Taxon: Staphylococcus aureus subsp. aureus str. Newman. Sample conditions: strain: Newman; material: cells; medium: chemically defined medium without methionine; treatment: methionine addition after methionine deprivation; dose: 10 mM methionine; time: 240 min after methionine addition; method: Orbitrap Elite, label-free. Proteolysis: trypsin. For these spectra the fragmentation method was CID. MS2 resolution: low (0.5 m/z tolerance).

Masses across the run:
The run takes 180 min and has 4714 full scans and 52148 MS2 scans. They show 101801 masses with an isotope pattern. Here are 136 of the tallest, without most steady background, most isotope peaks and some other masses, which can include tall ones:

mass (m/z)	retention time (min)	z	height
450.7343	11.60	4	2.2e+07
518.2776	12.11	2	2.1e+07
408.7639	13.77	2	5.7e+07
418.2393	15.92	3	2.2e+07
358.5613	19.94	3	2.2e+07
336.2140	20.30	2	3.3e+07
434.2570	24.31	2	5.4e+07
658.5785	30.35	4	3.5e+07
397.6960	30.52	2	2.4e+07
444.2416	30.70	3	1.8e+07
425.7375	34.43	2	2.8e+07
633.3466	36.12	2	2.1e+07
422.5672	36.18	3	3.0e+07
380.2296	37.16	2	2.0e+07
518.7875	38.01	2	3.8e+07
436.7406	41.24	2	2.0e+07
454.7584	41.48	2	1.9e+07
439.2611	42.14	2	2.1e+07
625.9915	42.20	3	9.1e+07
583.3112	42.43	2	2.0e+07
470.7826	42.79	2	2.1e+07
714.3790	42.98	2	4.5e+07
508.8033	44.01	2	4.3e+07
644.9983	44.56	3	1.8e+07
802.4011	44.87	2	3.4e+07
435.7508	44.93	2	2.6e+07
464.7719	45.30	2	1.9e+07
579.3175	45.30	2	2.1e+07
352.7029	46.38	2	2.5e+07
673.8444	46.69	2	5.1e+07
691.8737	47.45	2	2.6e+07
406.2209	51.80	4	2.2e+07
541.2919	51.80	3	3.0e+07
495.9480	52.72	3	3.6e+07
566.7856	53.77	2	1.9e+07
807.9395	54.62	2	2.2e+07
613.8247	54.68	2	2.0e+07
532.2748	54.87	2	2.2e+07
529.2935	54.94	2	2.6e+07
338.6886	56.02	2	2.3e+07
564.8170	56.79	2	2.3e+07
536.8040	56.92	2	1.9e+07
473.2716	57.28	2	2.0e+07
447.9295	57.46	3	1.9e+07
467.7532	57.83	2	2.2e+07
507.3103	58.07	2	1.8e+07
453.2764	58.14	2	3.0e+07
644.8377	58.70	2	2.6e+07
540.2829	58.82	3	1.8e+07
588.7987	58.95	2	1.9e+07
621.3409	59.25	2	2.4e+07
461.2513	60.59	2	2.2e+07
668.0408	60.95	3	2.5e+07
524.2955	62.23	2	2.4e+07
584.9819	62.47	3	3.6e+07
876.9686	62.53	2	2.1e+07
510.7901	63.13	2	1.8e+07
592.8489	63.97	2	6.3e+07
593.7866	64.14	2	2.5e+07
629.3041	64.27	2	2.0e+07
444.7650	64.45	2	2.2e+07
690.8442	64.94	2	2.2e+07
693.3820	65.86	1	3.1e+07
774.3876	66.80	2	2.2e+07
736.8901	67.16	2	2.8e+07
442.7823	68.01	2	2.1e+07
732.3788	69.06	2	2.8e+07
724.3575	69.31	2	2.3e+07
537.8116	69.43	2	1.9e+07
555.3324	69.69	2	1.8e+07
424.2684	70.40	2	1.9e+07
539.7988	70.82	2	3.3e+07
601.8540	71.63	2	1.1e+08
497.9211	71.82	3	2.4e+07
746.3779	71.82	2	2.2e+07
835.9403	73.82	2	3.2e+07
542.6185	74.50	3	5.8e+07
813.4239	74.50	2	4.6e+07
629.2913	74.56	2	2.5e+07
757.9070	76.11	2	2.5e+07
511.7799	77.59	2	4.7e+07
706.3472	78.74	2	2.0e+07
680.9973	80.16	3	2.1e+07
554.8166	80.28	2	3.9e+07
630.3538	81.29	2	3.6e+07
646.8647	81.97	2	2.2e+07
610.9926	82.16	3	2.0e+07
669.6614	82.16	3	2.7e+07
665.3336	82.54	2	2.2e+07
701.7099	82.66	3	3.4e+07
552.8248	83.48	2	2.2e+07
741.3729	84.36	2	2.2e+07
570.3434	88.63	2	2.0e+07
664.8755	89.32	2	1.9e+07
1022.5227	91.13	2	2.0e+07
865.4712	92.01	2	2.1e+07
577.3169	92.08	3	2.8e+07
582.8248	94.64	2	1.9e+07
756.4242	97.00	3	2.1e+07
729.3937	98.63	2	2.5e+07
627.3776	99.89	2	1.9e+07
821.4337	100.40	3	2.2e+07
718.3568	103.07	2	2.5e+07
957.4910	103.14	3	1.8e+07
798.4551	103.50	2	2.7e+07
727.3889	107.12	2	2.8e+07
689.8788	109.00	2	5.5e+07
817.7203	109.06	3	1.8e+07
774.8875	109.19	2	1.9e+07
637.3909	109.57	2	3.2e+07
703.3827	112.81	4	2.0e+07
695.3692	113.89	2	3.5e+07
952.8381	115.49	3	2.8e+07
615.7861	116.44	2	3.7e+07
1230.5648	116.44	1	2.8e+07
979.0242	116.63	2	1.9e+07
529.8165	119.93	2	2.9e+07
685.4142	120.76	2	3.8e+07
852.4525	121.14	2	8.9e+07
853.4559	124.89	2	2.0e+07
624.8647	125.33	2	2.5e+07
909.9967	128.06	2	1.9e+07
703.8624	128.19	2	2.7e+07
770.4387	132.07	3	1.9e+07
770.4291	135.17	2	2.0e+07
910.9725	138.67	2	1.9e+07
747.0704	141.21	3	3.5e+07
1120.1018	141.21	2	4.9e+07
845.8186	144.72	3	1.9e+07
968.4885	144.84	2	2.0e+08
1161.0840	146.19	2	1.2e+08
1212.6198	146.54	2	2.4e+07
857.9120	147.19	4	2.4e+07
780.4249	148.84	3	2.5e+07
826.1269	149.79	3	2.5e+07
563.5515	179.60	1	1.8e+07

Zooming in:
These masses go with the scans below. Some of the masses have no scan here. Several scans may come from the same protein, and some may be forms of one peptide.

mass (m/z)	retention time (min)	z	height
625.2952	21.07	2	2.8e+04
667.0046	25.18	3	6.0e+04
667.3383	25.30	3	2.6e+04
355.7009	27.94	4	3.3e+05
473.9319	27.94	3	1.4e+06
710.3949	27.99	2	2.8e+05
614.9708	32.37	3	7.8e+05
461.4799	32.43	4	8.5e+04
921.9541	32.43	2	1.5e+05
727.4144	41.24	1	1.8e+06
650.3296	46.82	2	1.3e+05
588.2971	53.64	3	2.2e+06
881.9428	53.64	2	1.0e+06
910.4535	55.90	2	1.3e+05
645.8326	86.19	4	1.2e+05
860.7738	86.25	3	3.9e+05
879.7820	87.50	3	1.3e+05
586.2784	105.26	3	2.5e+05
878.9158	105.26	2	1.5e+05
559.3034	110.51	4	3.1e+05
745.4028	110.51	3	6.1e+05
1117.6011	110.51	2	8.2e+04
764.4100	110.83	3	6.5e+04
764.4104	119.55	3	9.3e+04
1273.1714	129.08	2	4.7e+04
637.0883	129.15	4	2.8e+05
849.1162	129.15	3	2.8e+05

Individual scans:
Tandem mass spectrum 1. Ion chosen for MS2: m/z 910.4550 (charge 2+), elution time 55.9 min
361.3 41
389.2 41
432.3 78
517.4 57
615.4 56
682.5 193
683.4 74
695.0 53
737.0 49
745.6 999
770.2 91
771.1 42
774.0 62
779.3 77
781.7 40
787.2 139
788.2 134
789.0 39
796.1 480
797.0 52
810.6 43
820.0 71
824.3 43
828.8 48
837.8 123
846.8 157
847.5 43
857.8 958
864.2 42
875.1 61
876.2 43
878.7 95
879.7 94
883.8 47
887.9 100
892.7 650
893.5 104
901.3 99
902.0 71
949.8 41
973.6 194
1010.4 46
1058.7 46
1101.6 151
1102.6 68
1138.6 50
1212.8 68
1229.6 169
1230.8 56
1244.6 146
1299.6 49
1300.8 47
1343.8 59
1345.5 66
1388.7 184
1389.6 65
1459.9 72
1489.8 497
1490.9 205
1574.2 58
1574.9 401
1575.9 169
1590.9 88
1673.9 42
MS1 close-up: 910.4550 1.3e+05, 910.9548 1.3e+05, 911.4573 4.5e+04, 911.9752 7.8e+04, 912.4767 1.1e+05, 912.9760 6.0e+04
Proposed peptide: (+57.02)-ATTPYQQYQHIADVK [favoured]
Marked peaks: 361.3 y3 | 432.3 y4 | 682.5 y6 | 810.6 y7 | 973.6 y8 | 1101.6 y9 | 1229.6 y10 | 615.4 y10++ | 1489.8 y12 | 745.6 y12++ | 1590.9 y13 | 796.1 y13++ | 846.8 y14++ | 847.5 b7 | 1010.4 b8 | 1138.6 b9 | 1388.7 b11 | 1459.9 b12 | 1574.9 b13 | 1212.8 y10-NH3 | 787.2 y13-H2O++ | 901.3 precursor-H2O++ | 683.4 y6 M+1 | 1102.6 y9 M+1 | 1230.8 y10 M+1 | 1389.6 b11 M+1 | 1490.9 y12 M+1 | 1575.9 b13 M+1

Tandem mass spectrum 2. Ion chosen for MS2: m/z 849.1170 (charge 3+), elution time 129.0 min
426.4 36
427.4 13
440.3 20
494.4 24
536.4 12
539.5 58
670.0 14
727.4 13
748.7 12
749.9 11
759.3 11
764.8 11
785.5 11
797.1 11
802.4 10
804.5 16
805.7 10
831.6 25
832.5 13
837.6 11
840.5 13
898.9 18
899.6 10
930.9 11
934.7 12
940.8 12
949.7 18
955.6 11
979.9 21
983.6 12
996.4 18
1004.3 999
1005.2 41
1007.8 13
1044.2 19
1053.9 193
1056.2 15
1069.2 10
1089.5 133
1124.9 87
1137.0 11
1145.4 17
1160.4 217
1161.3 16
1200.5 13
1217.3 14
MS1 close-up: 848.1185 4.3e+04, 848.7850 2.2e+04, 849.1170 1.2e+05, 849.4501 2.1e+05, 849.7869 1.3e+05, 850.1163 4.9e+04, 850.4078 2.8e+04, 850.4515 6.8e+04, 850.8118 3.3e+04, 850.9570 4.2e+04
Proposed peptide: ILAAAVPLLDDFDIELTEAHHNK [probable]
Marked peaks: 1004.3 y17++ | 1053.9 y18++ | 1089.5 y19++ | 1124.9 y20++ | 1160.4 y21++ | 539.5 b6

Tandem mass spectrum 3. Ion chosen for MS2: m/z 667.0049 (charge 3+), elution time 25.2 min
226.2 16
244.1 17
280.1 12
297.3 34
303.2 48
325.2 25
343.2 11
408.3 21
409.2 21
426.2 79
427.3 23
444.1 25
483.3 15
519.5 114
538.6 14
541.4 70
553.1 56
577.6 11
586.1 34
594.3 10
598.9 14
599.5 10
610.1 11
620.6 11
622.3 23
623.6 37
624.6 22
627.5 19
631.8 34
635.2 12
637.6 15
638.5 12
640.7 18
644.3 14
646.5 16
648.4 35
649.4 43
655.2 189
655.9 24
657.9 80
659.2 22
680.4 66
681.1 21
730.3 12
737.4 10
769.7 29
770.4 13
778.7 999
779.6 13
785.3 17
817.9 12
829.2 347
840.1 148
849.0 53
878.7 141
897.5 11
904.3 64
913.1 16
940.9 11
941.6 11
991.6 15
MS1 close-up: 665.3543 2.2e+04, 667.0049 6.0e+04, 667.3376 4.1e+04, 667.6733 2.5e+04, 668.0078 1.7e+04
Proposed peptide: ENVTPVYDRHELNEKR [secure]
Marked peaks: 303.2 y2 | 659.2 y5 | 680.4 y10++ | 778.7 y12++ | 519.5 y12+++ | 829.2 y13++ | 878.7 y14++ | 586.1 y14+++ | 444.1 b4 | 849.0 b14++ | 325.2 b3-H2O | 426.2 b4-H2O | 622.3 b6-H2O | 840.1 b14-H2O++

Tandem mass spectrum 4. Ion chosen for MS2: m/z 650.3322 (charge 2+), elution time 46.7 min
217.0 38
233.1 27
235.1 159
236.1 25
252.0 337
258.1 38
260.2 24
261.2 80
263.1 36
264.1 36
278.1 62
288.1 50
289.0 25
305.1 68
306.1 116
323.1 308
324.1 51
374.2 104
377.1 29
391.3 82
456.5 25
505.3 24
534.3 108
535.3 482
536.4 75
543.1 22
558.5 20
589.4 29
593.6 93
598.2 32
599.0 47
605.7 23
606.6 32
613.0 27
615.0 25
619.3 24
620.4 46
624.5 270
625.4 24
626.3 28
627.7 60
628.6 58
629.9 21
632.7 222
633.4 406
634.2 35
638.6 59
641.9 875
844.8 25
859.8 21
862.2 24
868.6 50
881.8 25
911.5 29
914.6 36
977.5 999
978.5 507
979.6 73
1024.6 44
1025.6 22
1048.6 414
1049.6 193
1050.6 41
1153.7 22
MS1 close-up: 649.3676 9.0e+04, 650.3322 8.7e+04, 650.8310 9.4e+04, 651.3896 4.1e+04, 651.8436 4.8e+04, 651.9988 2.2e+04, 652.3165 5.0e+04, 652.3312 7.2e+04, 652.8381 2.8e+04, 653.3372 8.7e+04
Proposed peptide: NHAPFIC(+57.02)AIEK [probable]
Marked peaks: 620.4 y5 | 977.5 y8 | 1048.6 y9 | 593.6 y10++ | 252.0 b2 | 323.1 b3 | 911.5 b8 | 1024.6 b9 | 1153.7 b10 | 258.1 y2-H2O | 235.1 b2-NH3 | 305.1 b3-H2O | 306.1 b3-NH3 | 978.5 y8 M+1 | 1025.6 b9 M+1 | 1049.6 y9 M+1

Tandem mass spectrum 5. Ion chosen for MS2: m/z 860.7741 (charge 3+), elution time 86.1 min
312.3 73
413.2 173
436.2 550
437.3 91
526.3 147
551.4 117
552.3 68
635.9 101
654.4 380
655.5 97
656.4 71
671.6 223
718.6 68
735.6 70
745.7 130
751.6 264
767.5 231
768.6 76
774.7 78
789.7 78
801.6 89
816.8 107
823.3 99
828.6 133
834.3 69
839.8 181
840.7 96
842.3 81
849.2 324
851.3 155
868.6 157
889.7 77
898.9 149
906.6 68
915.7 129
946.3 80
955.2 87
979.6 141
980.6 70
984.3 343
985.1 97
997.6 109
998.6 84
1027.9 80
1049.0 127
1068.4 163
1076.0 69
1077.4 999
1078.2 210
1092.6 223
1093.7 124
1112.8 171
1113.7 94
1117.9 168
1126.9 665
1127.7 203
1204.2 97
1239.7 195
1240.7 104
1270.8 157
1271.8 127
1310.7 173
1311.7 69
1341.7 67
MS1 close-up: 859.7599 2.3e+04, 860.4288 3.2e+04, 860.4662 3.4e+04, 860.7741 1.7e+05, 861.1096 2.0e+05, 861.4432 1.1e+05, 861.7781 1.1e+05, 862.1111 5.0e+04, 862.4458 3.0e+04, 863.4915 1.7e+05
Proposed peptide: GGTIVGEHEVLFAGTDETIQITHR [secure]
Marked peaks: 312.3 y2 | 413.2 y3 | 526.3 y4 | 654.4 y5 | 767.5 y6 | 868.6 y7 | 997.6 y8 | 1112.8 y9 | 1270.8 y11 | 635.9 y11++ | 1341.7 y12 | 671.6 y12++ | 801.6 y14++ | 851.3 y15++ | 915.7 y16++ | 984.3 y17++ | 1049.0 y18++ | 1077.4 y19++ | 718.6 y19+++ | 1126.9 y20++ | 979.6 b10 | 1092.6 b11 | 1239.7 b12 | 1310.7 b13 | 1027.9 b20++ | 906.6 y16-H2O++ | 955.2 b19-H2O++ | 751.6 b8 or y20+++ | 655.5 y5 M+1 | 768.6 y6 M+1 | 998.6 y8 M+1 | 1093.7 b11 M+1 | 1113.7 y9 M+1 | 1240.7 b12 M+1 | 1271.8 y11 M+1 | 1311.7 b13 M+1

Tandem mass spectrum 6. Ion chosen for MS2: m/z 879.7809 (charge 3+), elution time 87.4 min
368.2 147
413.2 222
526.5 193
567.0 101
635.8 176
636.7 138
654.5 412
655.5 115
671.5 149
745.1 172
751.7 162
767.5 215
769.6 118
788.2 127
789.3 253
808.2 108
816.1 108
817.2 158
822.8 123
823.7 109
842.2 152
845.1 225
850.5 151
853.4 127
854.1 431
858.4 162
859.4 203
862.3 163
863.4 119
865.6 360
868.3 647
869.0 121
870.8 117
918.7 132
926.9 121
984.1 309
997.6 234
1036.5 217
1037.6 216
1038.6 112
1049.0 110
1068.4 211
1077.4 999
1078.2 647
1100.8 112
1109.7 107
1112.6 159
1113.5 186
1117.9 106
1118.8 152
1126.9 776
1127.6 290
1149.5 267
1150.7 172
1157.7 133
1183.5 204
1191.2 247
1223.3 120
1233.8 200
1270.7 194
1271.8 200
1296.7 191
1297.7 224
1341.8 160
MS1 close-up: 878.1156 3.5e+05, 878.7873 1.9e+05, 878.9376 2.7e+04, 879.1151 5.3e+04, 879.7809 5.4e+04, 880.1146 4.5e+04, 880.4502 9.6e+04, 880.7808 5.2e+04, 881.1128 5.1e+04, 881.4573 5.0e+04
Against scan 5, this peptide measures about 57.02 Da heavier. Recurring here: that scan's y9, y11, y11++, y12, y17++, y18++, y19++ and y20++. Moved by the same mass: scan 5's b10 to 1036.5, b11 to 1149.5, b12 to 1296.7.
Proposed peptide: (+57.02)-GGTIVGEHEVLFAGTDETIQITHR [favoured]
Marked peaks: 413.2 y3 | 526.5 y4 | 654.5 y5 | 767.5 y6 | 868.3 y7 | 997.6 y8 | 1112.6 y9 | 1270.7 y11 | 635.8 y11++ | 1341.8 y12 | 745.1 y13++ | 984.1 y17++ | 1049.0 y18++ | 1077.4 y19++ | 1126.9 y20++ | 751.7 y20+++ | 1183.5 y21++ | 789.3 y21+++ | 1233.8 y22++ | 1036.5 b10 | 1149.5 b11 | 1296.7 b12 | 850.5 y7-H2O | 368.2 b4-H2O | 1223.3 b23-H2O++ | 671.5 y12++ or b7 | 655.5 y5 M+1 | 1150.7 b11 M+1

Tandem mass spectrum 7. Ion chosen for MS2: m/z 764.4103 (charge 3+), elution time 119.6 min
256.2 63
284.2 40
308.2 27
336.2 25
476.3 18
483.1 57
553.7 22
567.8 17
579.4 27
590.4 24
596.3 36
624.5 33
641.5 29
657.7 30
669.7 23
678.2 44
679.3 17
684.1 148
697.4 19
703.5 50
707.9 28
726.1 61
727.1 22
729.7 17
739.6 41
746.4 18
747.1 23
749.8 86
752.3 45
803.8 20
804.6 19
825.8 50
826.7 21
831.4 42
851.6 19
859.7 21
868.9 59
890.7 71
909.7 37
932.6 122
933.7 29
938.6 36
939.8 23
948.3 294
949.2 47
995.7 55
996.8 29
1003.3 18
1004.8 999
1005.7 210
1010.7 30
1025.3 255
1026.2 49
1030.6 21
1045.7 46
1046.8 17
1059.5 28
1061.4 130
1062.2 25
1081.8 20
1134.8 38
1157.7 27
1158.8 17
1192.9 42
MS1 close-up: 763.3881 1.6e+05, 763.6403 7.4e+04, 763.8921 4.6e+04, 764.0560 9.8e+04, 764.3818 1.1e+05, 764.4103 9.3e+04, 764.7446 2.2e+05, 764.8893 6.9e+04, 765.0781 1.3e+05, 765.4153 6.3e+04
Proposed peptide: (+57.02)-ILLDESIHGVFTGLDAQHLR [favoured]
Marked peaks: 624.5 y5 | 1010.7 y9 | 1157.7 y10 | 579.4 y10++ | 726.1 y13++ | 890.7 y16++ | 948.3 y17++ | 1004.8 y18++ | 1061.4 y19++ | 284.2 b2 | 1134.8 b10 | 256.2 a2 | 1158.8 y10 M+1

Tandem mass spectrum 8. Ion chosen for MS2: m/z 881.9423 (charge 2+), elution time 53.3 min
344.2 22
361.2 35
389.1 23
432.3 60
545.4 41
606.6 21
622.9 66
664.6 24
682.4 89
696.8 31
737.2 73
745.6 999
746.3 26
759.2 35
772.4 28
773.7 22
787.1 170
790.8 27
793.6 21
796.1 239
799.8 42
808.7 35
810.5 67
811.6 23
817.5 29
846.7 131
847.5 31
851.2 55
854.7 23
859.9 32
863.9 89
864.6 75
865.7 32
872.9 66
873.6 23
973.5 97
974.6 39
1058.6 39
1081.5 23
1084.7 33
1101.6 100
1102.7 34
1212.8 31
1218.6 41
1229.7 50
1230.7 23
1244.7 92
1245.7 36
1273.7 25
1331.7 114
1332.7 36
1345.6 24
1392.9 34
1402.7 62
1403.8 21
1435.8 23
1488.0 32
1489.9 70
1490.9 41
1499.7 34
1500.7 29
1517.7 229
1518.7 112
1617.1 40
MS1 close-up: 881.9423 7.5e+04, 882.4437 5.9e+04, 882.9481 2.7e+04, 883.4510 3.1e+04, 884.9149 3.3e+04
Proposed peptide: ATTPYQQYQHIADVK [secure]
Marked peaks: 361.2 y3 | 432.3 y4 | 545.4 y5 | 682.4 y6 | 810.5 y7 | 973.5 y8 | 1101.6 y9 | 1229.7 y10 | 1392.9 y11 | 1489.9 y12 | 745.6 y12++ | 796.1 y13++ | 846.7 y14++ | 1081.5 b9 | 1218.6 b10 | 1331.7 b11 | 1402.7 b12 | 1517.7 b13 | 344.2 y3-NH3 | 793.6 y7-NH3 | 1084.7 y9-NH3 | 787.1 y13-H2O++ | 772.4 b7-H2O | 1499.7 b13-H2O | 811.6 y7 M+1 | 974.6 y8 M+1 | 1102.7 y9 M+1 | 1230.7 y10 M+1 | 1332.7 b11 M+1 | 1403.8 b12 M+1 | 1490.9 y12 M+1 | 1518.7 b13 M+1

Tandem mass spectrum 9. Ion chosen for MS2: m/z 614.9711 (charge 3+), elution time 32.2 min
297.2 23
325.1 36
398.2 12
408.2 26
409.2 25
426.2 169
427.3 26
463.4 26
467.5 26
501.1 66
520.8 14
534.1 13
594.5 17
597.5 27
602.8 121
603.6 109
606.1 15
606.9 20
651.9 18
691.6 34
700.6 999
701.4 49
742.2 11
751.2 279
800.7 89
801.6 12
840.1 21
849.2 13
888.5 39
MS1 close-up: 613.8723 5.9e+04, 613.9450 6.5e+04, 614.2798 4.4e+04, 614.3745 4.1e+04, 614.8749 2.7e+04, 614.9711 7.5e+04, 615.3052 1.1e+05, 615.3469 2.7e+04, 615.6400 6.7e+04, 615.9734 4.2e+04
Against scan 3, the neutral mass is about 156.10 Da lighter. Shifted by that mass, divided by the ion's charge: that scan's y10++ to 602.8 (y9++ here), y12++ to 700.6 (y11++ here), y12+++ to 467.5 (y11+++ here), y13++ to 751.2 (y12++ here), y14++ to 800.7 (y13++ here).
Proposed peptide: ENVTPVYDRHELNEK [secure]
Marked peaks: 463.4 y7++ | 602.8 y9++ | 700.6 y11++ | 467.5 y11+++ | 751.2 y12++ | 501.1 y12+++ | 800.7 y13++ | 691.6 y11-H2O++ | 325.1 b3-H2O | 426.2 b4-H2O | 840.1 b14-H2O++

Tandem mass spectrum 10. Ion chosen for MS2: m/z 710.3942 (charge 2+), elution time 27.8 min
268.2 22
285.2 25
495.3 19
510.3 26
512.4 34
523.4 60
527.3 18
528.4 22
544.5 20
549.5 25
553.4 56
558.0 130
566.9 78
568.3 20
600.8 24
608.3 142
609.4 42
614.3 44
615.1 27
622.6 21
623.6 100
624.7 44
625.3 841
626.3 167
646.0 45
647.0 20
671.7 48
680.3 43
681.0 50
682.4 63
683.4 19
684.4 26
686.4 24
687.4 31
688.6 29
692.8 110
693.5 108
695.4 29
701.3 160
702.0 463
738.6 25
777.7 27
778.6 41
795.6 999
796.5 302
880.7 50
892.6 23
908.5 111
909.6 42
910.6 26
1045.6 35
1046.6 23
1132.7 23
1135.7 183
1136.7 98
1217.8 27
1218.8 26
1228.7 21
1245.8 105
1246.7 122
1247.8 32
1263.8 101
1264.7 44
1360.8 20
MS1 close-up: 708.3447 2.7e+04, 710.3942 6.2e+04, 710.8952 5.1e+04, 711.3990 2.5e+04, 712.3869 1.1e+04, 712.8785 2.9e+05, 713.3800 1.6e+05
Proposed peptide: RQPQDIGIHSIR [secure]
Marked peaks: 512.4 y4 | 682.4 y6 | 795.6 y7 | 1135.7 y10 | 1263.8 y11 | 285.2 b2 | 510.3 b4 | 738.6 b6 | 908.5 b8 | 1045.6 b9 | 1132.7 b10 | 1245.8 b11 | 495.3 y4-NH3 | 892.6 y8-H2O | 1246.7 y11-NH3 | 268.2 b2-NH3 | 608.3 b5-NH3 | 558.0 b10-H2O++ | 1228.7 b11-NH3 | 880.7 a8 | 1217.8 a11 | 623.6 b11++ or y11-H2O++ | 625.3 y5 or b5 | 701.3 precursor-H2O++ | 609.4 b5-NH3 M+1 | 683.4 y6 M+1 | 796.5 y7 M+1 | 909.6 b8 M+1 | 1046.6 b9 M+1 | 1136.7 y10 M+1 | 1247.8 y11-NH3 M+1 | 1264.7 y11 M+1

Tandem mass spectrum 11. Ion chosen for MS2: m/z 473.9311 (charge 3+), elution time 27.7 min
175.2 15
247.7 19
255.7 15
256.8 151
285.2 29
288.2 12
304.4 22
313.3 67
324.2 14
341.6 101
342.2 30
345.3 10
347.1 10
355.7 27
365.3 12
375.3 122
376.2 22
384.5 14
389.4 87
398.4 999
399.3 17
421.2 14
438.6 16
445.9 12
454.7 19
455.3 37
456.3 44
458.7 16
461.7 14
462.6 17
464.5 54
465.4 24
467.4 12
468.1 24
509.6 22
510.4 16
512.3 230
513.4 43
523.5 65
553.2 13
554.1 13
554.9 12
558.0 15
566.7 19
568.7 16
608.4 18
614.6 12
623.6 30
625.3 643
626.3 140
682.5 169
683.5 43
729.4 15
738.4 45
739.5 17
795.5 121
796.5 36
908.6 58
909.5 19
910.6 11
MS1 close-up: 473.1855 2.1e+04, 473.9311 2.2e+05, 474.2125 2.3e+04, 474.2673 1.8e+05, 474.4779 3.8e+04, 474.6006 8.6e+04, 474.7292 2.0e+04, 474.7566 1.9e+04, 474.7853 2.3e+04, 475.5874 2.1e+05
The same neutral mass as scan 10, at another charge and at about the same time. Recurring here: scan 10's b2, b6, b8, y4 and y6.
Proposed peptide: RQPQDIGIHSIR [secure]
Marked peaks: 375.3 y3 | 512.3 y4 | 256.8 y4++ | 682.5 y6 | 285.2 b2 | 738.4 b6 | 908.6 b8 | 523.5 b9++ | 389.4 b7-H2O++ or y7-H2O++ | 398.4 b7++ or y7++ | 625.3 b5 or y5 | 795.5 y7 or b7 | 468.1 precursor-H2O+++ | 376.2 y3 M+1 | 513.4 y4 M+1 | 683.5 y6 M+1 | 739.5 b6 M+1 | 909.5 b8 M+1

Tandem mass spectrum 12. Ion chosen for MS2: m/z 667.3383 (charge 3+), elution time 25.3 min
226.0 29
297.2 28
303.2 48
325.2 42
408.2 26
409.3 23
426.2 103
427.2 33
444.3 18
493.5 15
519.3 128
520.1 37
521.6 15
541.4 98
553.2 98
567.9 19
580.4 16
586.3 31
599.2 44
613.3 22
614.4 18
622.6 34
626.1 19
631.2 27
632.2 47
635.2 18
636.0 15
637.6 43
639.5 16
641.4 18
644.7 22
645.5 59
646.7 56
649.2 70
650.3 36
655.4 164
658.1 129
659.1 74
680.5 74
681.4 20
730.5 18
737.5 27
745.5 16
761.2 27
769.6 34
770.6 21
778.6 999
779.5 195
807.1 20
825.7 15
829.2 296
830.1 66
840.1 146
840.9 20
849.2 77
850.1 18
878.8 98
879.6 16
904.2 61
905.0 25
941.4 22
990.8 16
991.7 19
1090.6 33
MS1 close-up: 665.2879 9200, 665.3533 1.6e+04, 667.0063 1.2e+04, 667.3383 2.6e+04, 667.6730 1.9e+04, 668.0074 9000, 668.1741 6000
Proposed peptide: ENVTPVYDRHELNEKR as its M+1 isotope [secure]
Marked peaks: 303.2 y2 | 680.5 y10++ | 778.6 y12++ | 519.3 y12+++ | 829.2 y13++ | 553.2 y13+++ | 878.8 y14++ | 849.2 b14++ | 226.0 b2-H2O | 325.2 b3-H2O | 426.2 b4-H2O | 840.1 b14-H2O++ | 541.4 y8++ or b5

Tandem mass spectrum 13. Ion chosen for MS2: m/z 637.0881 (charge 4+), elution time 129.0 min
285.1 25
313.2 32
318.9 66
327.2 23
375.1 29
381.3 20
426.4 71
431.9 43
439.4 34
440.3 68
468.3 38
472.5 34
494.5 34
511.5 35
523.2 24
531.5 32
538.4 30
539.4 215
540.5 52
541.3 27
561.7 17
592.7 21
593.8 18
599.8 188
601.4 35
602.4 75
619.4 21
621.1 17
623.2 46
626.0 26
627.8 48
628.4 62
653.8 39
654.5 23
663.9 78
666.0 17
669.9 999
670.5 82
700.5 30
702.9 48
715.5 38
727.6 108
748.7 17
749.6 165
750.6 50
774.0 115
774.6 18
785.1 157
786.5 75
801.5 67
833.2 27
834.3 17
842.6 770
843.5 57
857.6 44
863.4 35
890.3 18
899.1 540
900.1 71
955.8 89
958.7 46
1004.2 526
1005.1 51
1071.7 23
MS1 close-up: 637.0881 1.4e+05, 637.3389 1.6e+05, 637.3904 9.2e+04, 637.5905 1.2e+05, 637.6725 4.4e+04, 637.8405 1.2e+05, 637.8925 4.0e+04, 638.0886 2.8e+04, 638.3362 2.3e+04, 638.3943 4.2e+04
Proposed peptide: ILAAAVPLLDDFDIELTEAHHNK [probable]
Marked peaks: 653.8 y11++ | 727.6 y12++ | 785.1 y13++ | 842.6 y14++ | 899.1 y15++ | 599.8 y15+++ | 955.8 y16++ | 1004.2 y17++ | 669.9 y17+++ | 774.0 y21+++ | 440.3 b5 | 539.4 b6 | 749.6 b8 | 381.3 y3-NH3 | 540.5 b6 M+1 | 750.6 b8 M+1

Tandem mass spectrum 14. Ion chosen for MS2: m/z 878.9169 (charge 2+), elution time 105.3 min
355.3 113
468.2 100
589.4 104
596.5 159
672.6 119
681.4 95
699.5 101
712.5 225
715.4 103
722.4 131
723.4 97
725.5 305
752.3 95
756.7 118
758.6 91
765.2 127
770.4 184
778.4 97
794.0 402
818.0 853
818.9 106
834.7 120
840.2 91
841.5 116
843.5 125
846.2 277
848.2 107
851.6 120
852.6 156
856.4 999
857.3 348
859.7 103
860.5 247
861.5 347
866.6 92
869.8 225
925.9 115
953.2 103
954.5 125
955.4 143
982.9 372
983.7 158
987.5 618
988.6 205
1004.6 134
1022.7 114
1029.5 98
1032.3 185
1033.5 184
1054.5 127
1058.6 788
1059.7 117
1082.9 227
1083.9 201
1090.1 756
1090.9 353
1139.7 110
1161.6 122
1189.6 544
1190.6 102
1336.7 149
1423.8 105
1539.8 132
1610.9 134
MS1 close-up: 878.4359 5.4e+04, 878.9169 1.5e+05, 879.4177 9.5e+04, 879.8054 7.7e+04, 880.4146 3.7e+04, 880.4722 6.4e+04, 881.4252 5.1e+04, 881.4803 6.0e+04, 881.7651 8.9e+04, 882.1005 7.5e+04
Proposed peptide: AVYSFMAMMEQIHAK [secure]
Marked peaks: 355.3 y3 | 468.2 y4 | 596.5 y5 | 725.5 y6 | 856.4 y7 | 987.5 y8 | 1058.6 y9 | 1189.6 y10 | 1336.7 y11 | 1423.8 y12 | 712.5 y12++ | 794.0 y13++ | 843.5 y14++ | 770.4 b7 | 1032.3 b9 | 1161.6 b10 | 1539.8 b13 | 681.4 b6-H2O | 752.3 b7-H2O | 857.3 y7 M+1 | 988.6 y8 M+1 | 1059.7 y9 M+1 | 1190.6 y10 M+1

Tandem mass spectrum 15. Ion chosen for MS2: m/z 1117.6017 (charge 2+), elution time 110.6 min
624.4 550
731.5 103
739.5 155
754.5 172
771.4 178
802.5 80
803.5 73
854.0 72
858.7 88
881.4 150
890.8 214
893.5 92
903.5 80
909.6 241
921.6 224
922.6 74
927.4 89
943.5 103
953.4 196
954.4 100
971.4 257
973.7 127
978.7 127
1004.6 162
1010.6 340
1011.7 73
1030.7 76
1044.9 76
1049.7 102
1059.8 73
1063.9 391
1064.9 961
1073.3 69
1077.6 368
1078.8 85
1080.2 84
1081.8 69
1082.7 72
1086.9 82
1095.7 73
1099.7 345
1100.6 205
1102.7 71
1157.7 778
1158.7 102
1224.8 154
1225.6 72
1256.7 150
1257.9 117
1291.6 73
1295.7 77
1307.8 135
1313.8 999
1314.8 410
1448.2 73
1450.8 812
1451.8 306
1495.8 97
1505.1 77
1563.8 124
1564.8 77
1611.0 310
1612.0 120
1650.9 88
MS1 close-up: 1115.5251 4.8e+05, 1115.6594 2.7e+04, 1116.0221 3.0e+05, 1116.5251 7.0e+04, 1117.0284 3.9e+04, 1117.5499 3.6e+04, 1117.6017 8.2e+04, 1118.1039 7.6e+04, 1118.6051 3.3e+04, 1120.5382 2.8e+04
Proposed peptide: ILLDESIHGVFTGLDAQHLR [secure]
Marked peaks: 624.4 y5 | 739.5 y6 | 909.6 y8 | 1010.6 y9 | 1157.7 y10 | 1256.7 y11 | 1313.8 y12 | 1450.8 y13 | 1563.8 y14 | 1650.9 y15 | 890.8 y16++ | 1004.6 y18++ | 921.6 b8 | 978.7 b9 | 1077.6 b10 | 1224.8 b11 | 1495.8 b14 | 1611.0 b15 | 1030.7 b19++ | 1295.7 y12-H2O | 903.5 b8-H2O | 1059.8 b10-H2O | 1307.8 b12-H2O | 893.5 a8 | 922.6 b8 M+1 | 1011.7 y9 M+1 | 1158.7 y10 M+1 | 1225.6 b11 M+1 | 1257.9 y11 M+1 | 1314.8 y12 M+1 | 1451.8 y13 M+1 | 1564.8 y14 M+1 | 1612.0 b15 M+1

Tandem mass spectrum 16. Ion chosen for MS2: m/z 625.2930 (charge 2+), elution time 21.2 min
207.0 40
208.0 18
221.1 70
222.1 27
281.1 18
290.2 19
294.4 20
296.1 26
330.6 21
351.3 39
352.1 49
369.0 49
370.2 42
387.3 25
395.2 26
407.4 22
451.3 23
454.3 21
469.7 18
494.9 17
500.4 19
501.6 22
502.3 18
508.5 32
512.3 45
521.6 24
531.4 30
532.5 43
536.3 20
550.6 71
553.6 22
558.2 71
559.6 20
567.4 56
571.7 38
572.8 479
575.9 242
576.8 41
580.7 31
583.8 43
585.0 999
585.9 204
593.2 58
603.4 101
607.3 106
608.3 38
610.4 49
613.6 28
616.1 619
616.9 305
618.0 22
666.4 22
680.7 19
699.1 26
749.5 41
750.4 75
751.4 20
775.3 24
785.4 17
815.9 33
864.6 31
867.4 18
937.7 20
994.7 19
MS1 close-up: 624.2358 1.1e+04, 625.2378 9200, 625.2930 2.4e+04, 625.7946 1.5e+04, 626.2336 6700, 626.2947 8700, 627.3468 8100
Proposed peptide: none found

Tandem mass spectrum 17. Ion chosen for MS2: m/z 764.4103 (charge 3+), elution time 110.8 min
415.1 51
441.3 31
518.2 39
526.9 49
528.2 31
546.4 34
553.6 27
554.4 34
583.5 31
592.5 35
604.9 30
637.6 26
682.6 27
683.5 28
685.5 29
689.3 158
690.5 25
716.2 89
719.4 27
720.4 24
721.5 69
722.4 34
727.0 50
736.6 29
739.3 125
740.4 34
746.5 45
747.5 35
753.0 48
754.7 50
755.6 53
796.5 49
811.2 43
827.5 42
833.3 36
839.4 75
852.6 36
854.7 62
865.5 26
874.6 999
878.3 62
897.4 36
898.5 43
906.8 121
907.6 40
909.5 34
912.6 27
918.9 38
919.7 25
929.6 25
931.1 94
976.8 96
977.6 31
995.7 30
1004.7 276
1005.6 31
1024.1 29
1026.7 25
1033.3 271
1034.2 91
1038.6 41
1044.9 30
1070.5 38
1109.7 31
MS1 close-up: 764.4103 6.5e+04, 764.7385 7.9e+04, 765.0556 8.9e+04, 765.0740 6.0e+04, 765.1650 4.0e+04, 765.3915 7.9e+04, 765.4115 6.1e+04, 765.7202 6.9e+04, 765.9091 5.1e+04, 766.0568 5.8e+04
Relative to scan 15, the neutral mass is about 57.02 Da heavier. Recurring here: scan 15's y6 and y8. Moved by the same mass, divided by the ion's charge: that scan's y18++ to 1033.3.
Proposed peptide: ILLDESIH(+57.02)GVFTGLDAQHLR [favoured]
Marked peaks: 739.3 y6 | 852.6 y7 | 909.5 y8 | 976.8 y17++ | 1033.3 y18++ | 689.3 y18+++ | 740.4 y6 M+1

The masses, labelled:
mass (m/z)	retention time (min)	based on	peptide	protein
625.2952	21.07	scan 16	unknown	-
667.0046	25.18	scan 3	ENVTPVYDRHELNEKR	dapB
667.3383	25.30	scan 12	ENVTPVYDRHELNEKR as its M+1 isotope	dapB
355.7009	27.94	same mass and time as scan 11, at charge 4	RQPQDIGIHSIR	dapB
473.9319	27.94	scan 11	RQPQDIGIHSIR	dapB
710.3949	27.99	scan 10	RQPQDIGIHSIR	dapB
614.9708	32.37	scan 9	ENVTPVYDRHELNEK	dapB
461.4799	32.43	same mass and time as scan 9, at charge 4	ENVTPVYDRHELNEK	dapB
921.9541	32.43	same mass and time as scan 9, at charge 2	ENVTPVYDRHELNEK	dapB
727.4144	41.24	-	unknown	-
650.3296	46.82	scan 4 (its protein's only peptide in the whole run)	NHAPFIC(+57.02)AIEK	Uncharacterized protein (A0A0H3K942) (rests on one peptide)
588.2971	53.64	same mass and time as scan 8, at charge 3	ATTPYQQYQHIADVK	dapB
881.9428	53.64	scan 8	ATTPYQQYQHIADVK	dapB
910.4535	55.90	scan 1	(+57.02)-ATTPYQQYQHIADVK (uncertain)	dapB, if the peptide is right
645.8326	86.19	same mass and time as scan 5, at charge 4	GGTIVGEHEVLFAGTDETIQITHR	dapB
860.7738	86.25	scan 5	GGTIVGEHEVLFAGTDETIQITHR	dapB
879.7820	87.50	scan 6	(+57.02)-GGTIVGEHEVLFAGTDETIQITHR (uncertain)	dapB, if the peptide is right
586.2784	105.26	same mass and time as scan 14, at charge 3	AVYSFMAMMEQIHAK	nrdF
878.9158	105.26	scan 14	AVYSFMAMMEQIHAK	nrdF
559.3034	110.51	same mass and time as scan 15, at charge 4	ILLDESIHGVFTGLDAQHLR	nrdF
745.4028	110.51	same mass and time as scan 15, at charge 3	ILLDESIHGVFTGLDAQHLR	nrdF
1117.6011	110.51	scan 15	ILLDESIHGVFTGLDAQHLR	nrdF
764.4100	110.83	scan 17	ILLDESIH(+57.02)GVFTGLDAQHLR (uncertain)	nrdF, if the peptide is right
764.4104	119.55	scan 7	(+57.02)-ILLDESIHGVFTGLDAQHLR (uncertain)	nrdF, if the peptide is right
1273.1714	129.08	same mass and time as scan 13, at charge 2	ILAAAVPLLDDFDIELTEAHHNK	dapB
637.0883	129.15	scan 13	ILAAAVPLLDDFDIELTEAHHNK	dapB
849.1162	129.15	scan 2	ILAAAVPLLDDFDIELTEAHHNK	dapB

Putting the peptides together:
- Scans 2, 3, 5, 8, 9, 10, 11, 12 and 13: 6 peptides of 4-hydroxy-tetrahydrodipicolinate reductase (dapB, A6QGU7). These scans cover residues 36-50, 116-138 and 159-209 of its 240 residues. Scans 1 and 6 may belong here too.
- Scans 14 and 15: 2 peptides of ribonucleoside-diphosphate reductase (nrdF, A0A0H3K6R4). These scans cover residues 83-97 and 191-210 of its 323 residues. Scans 7 and 17 may belong here too.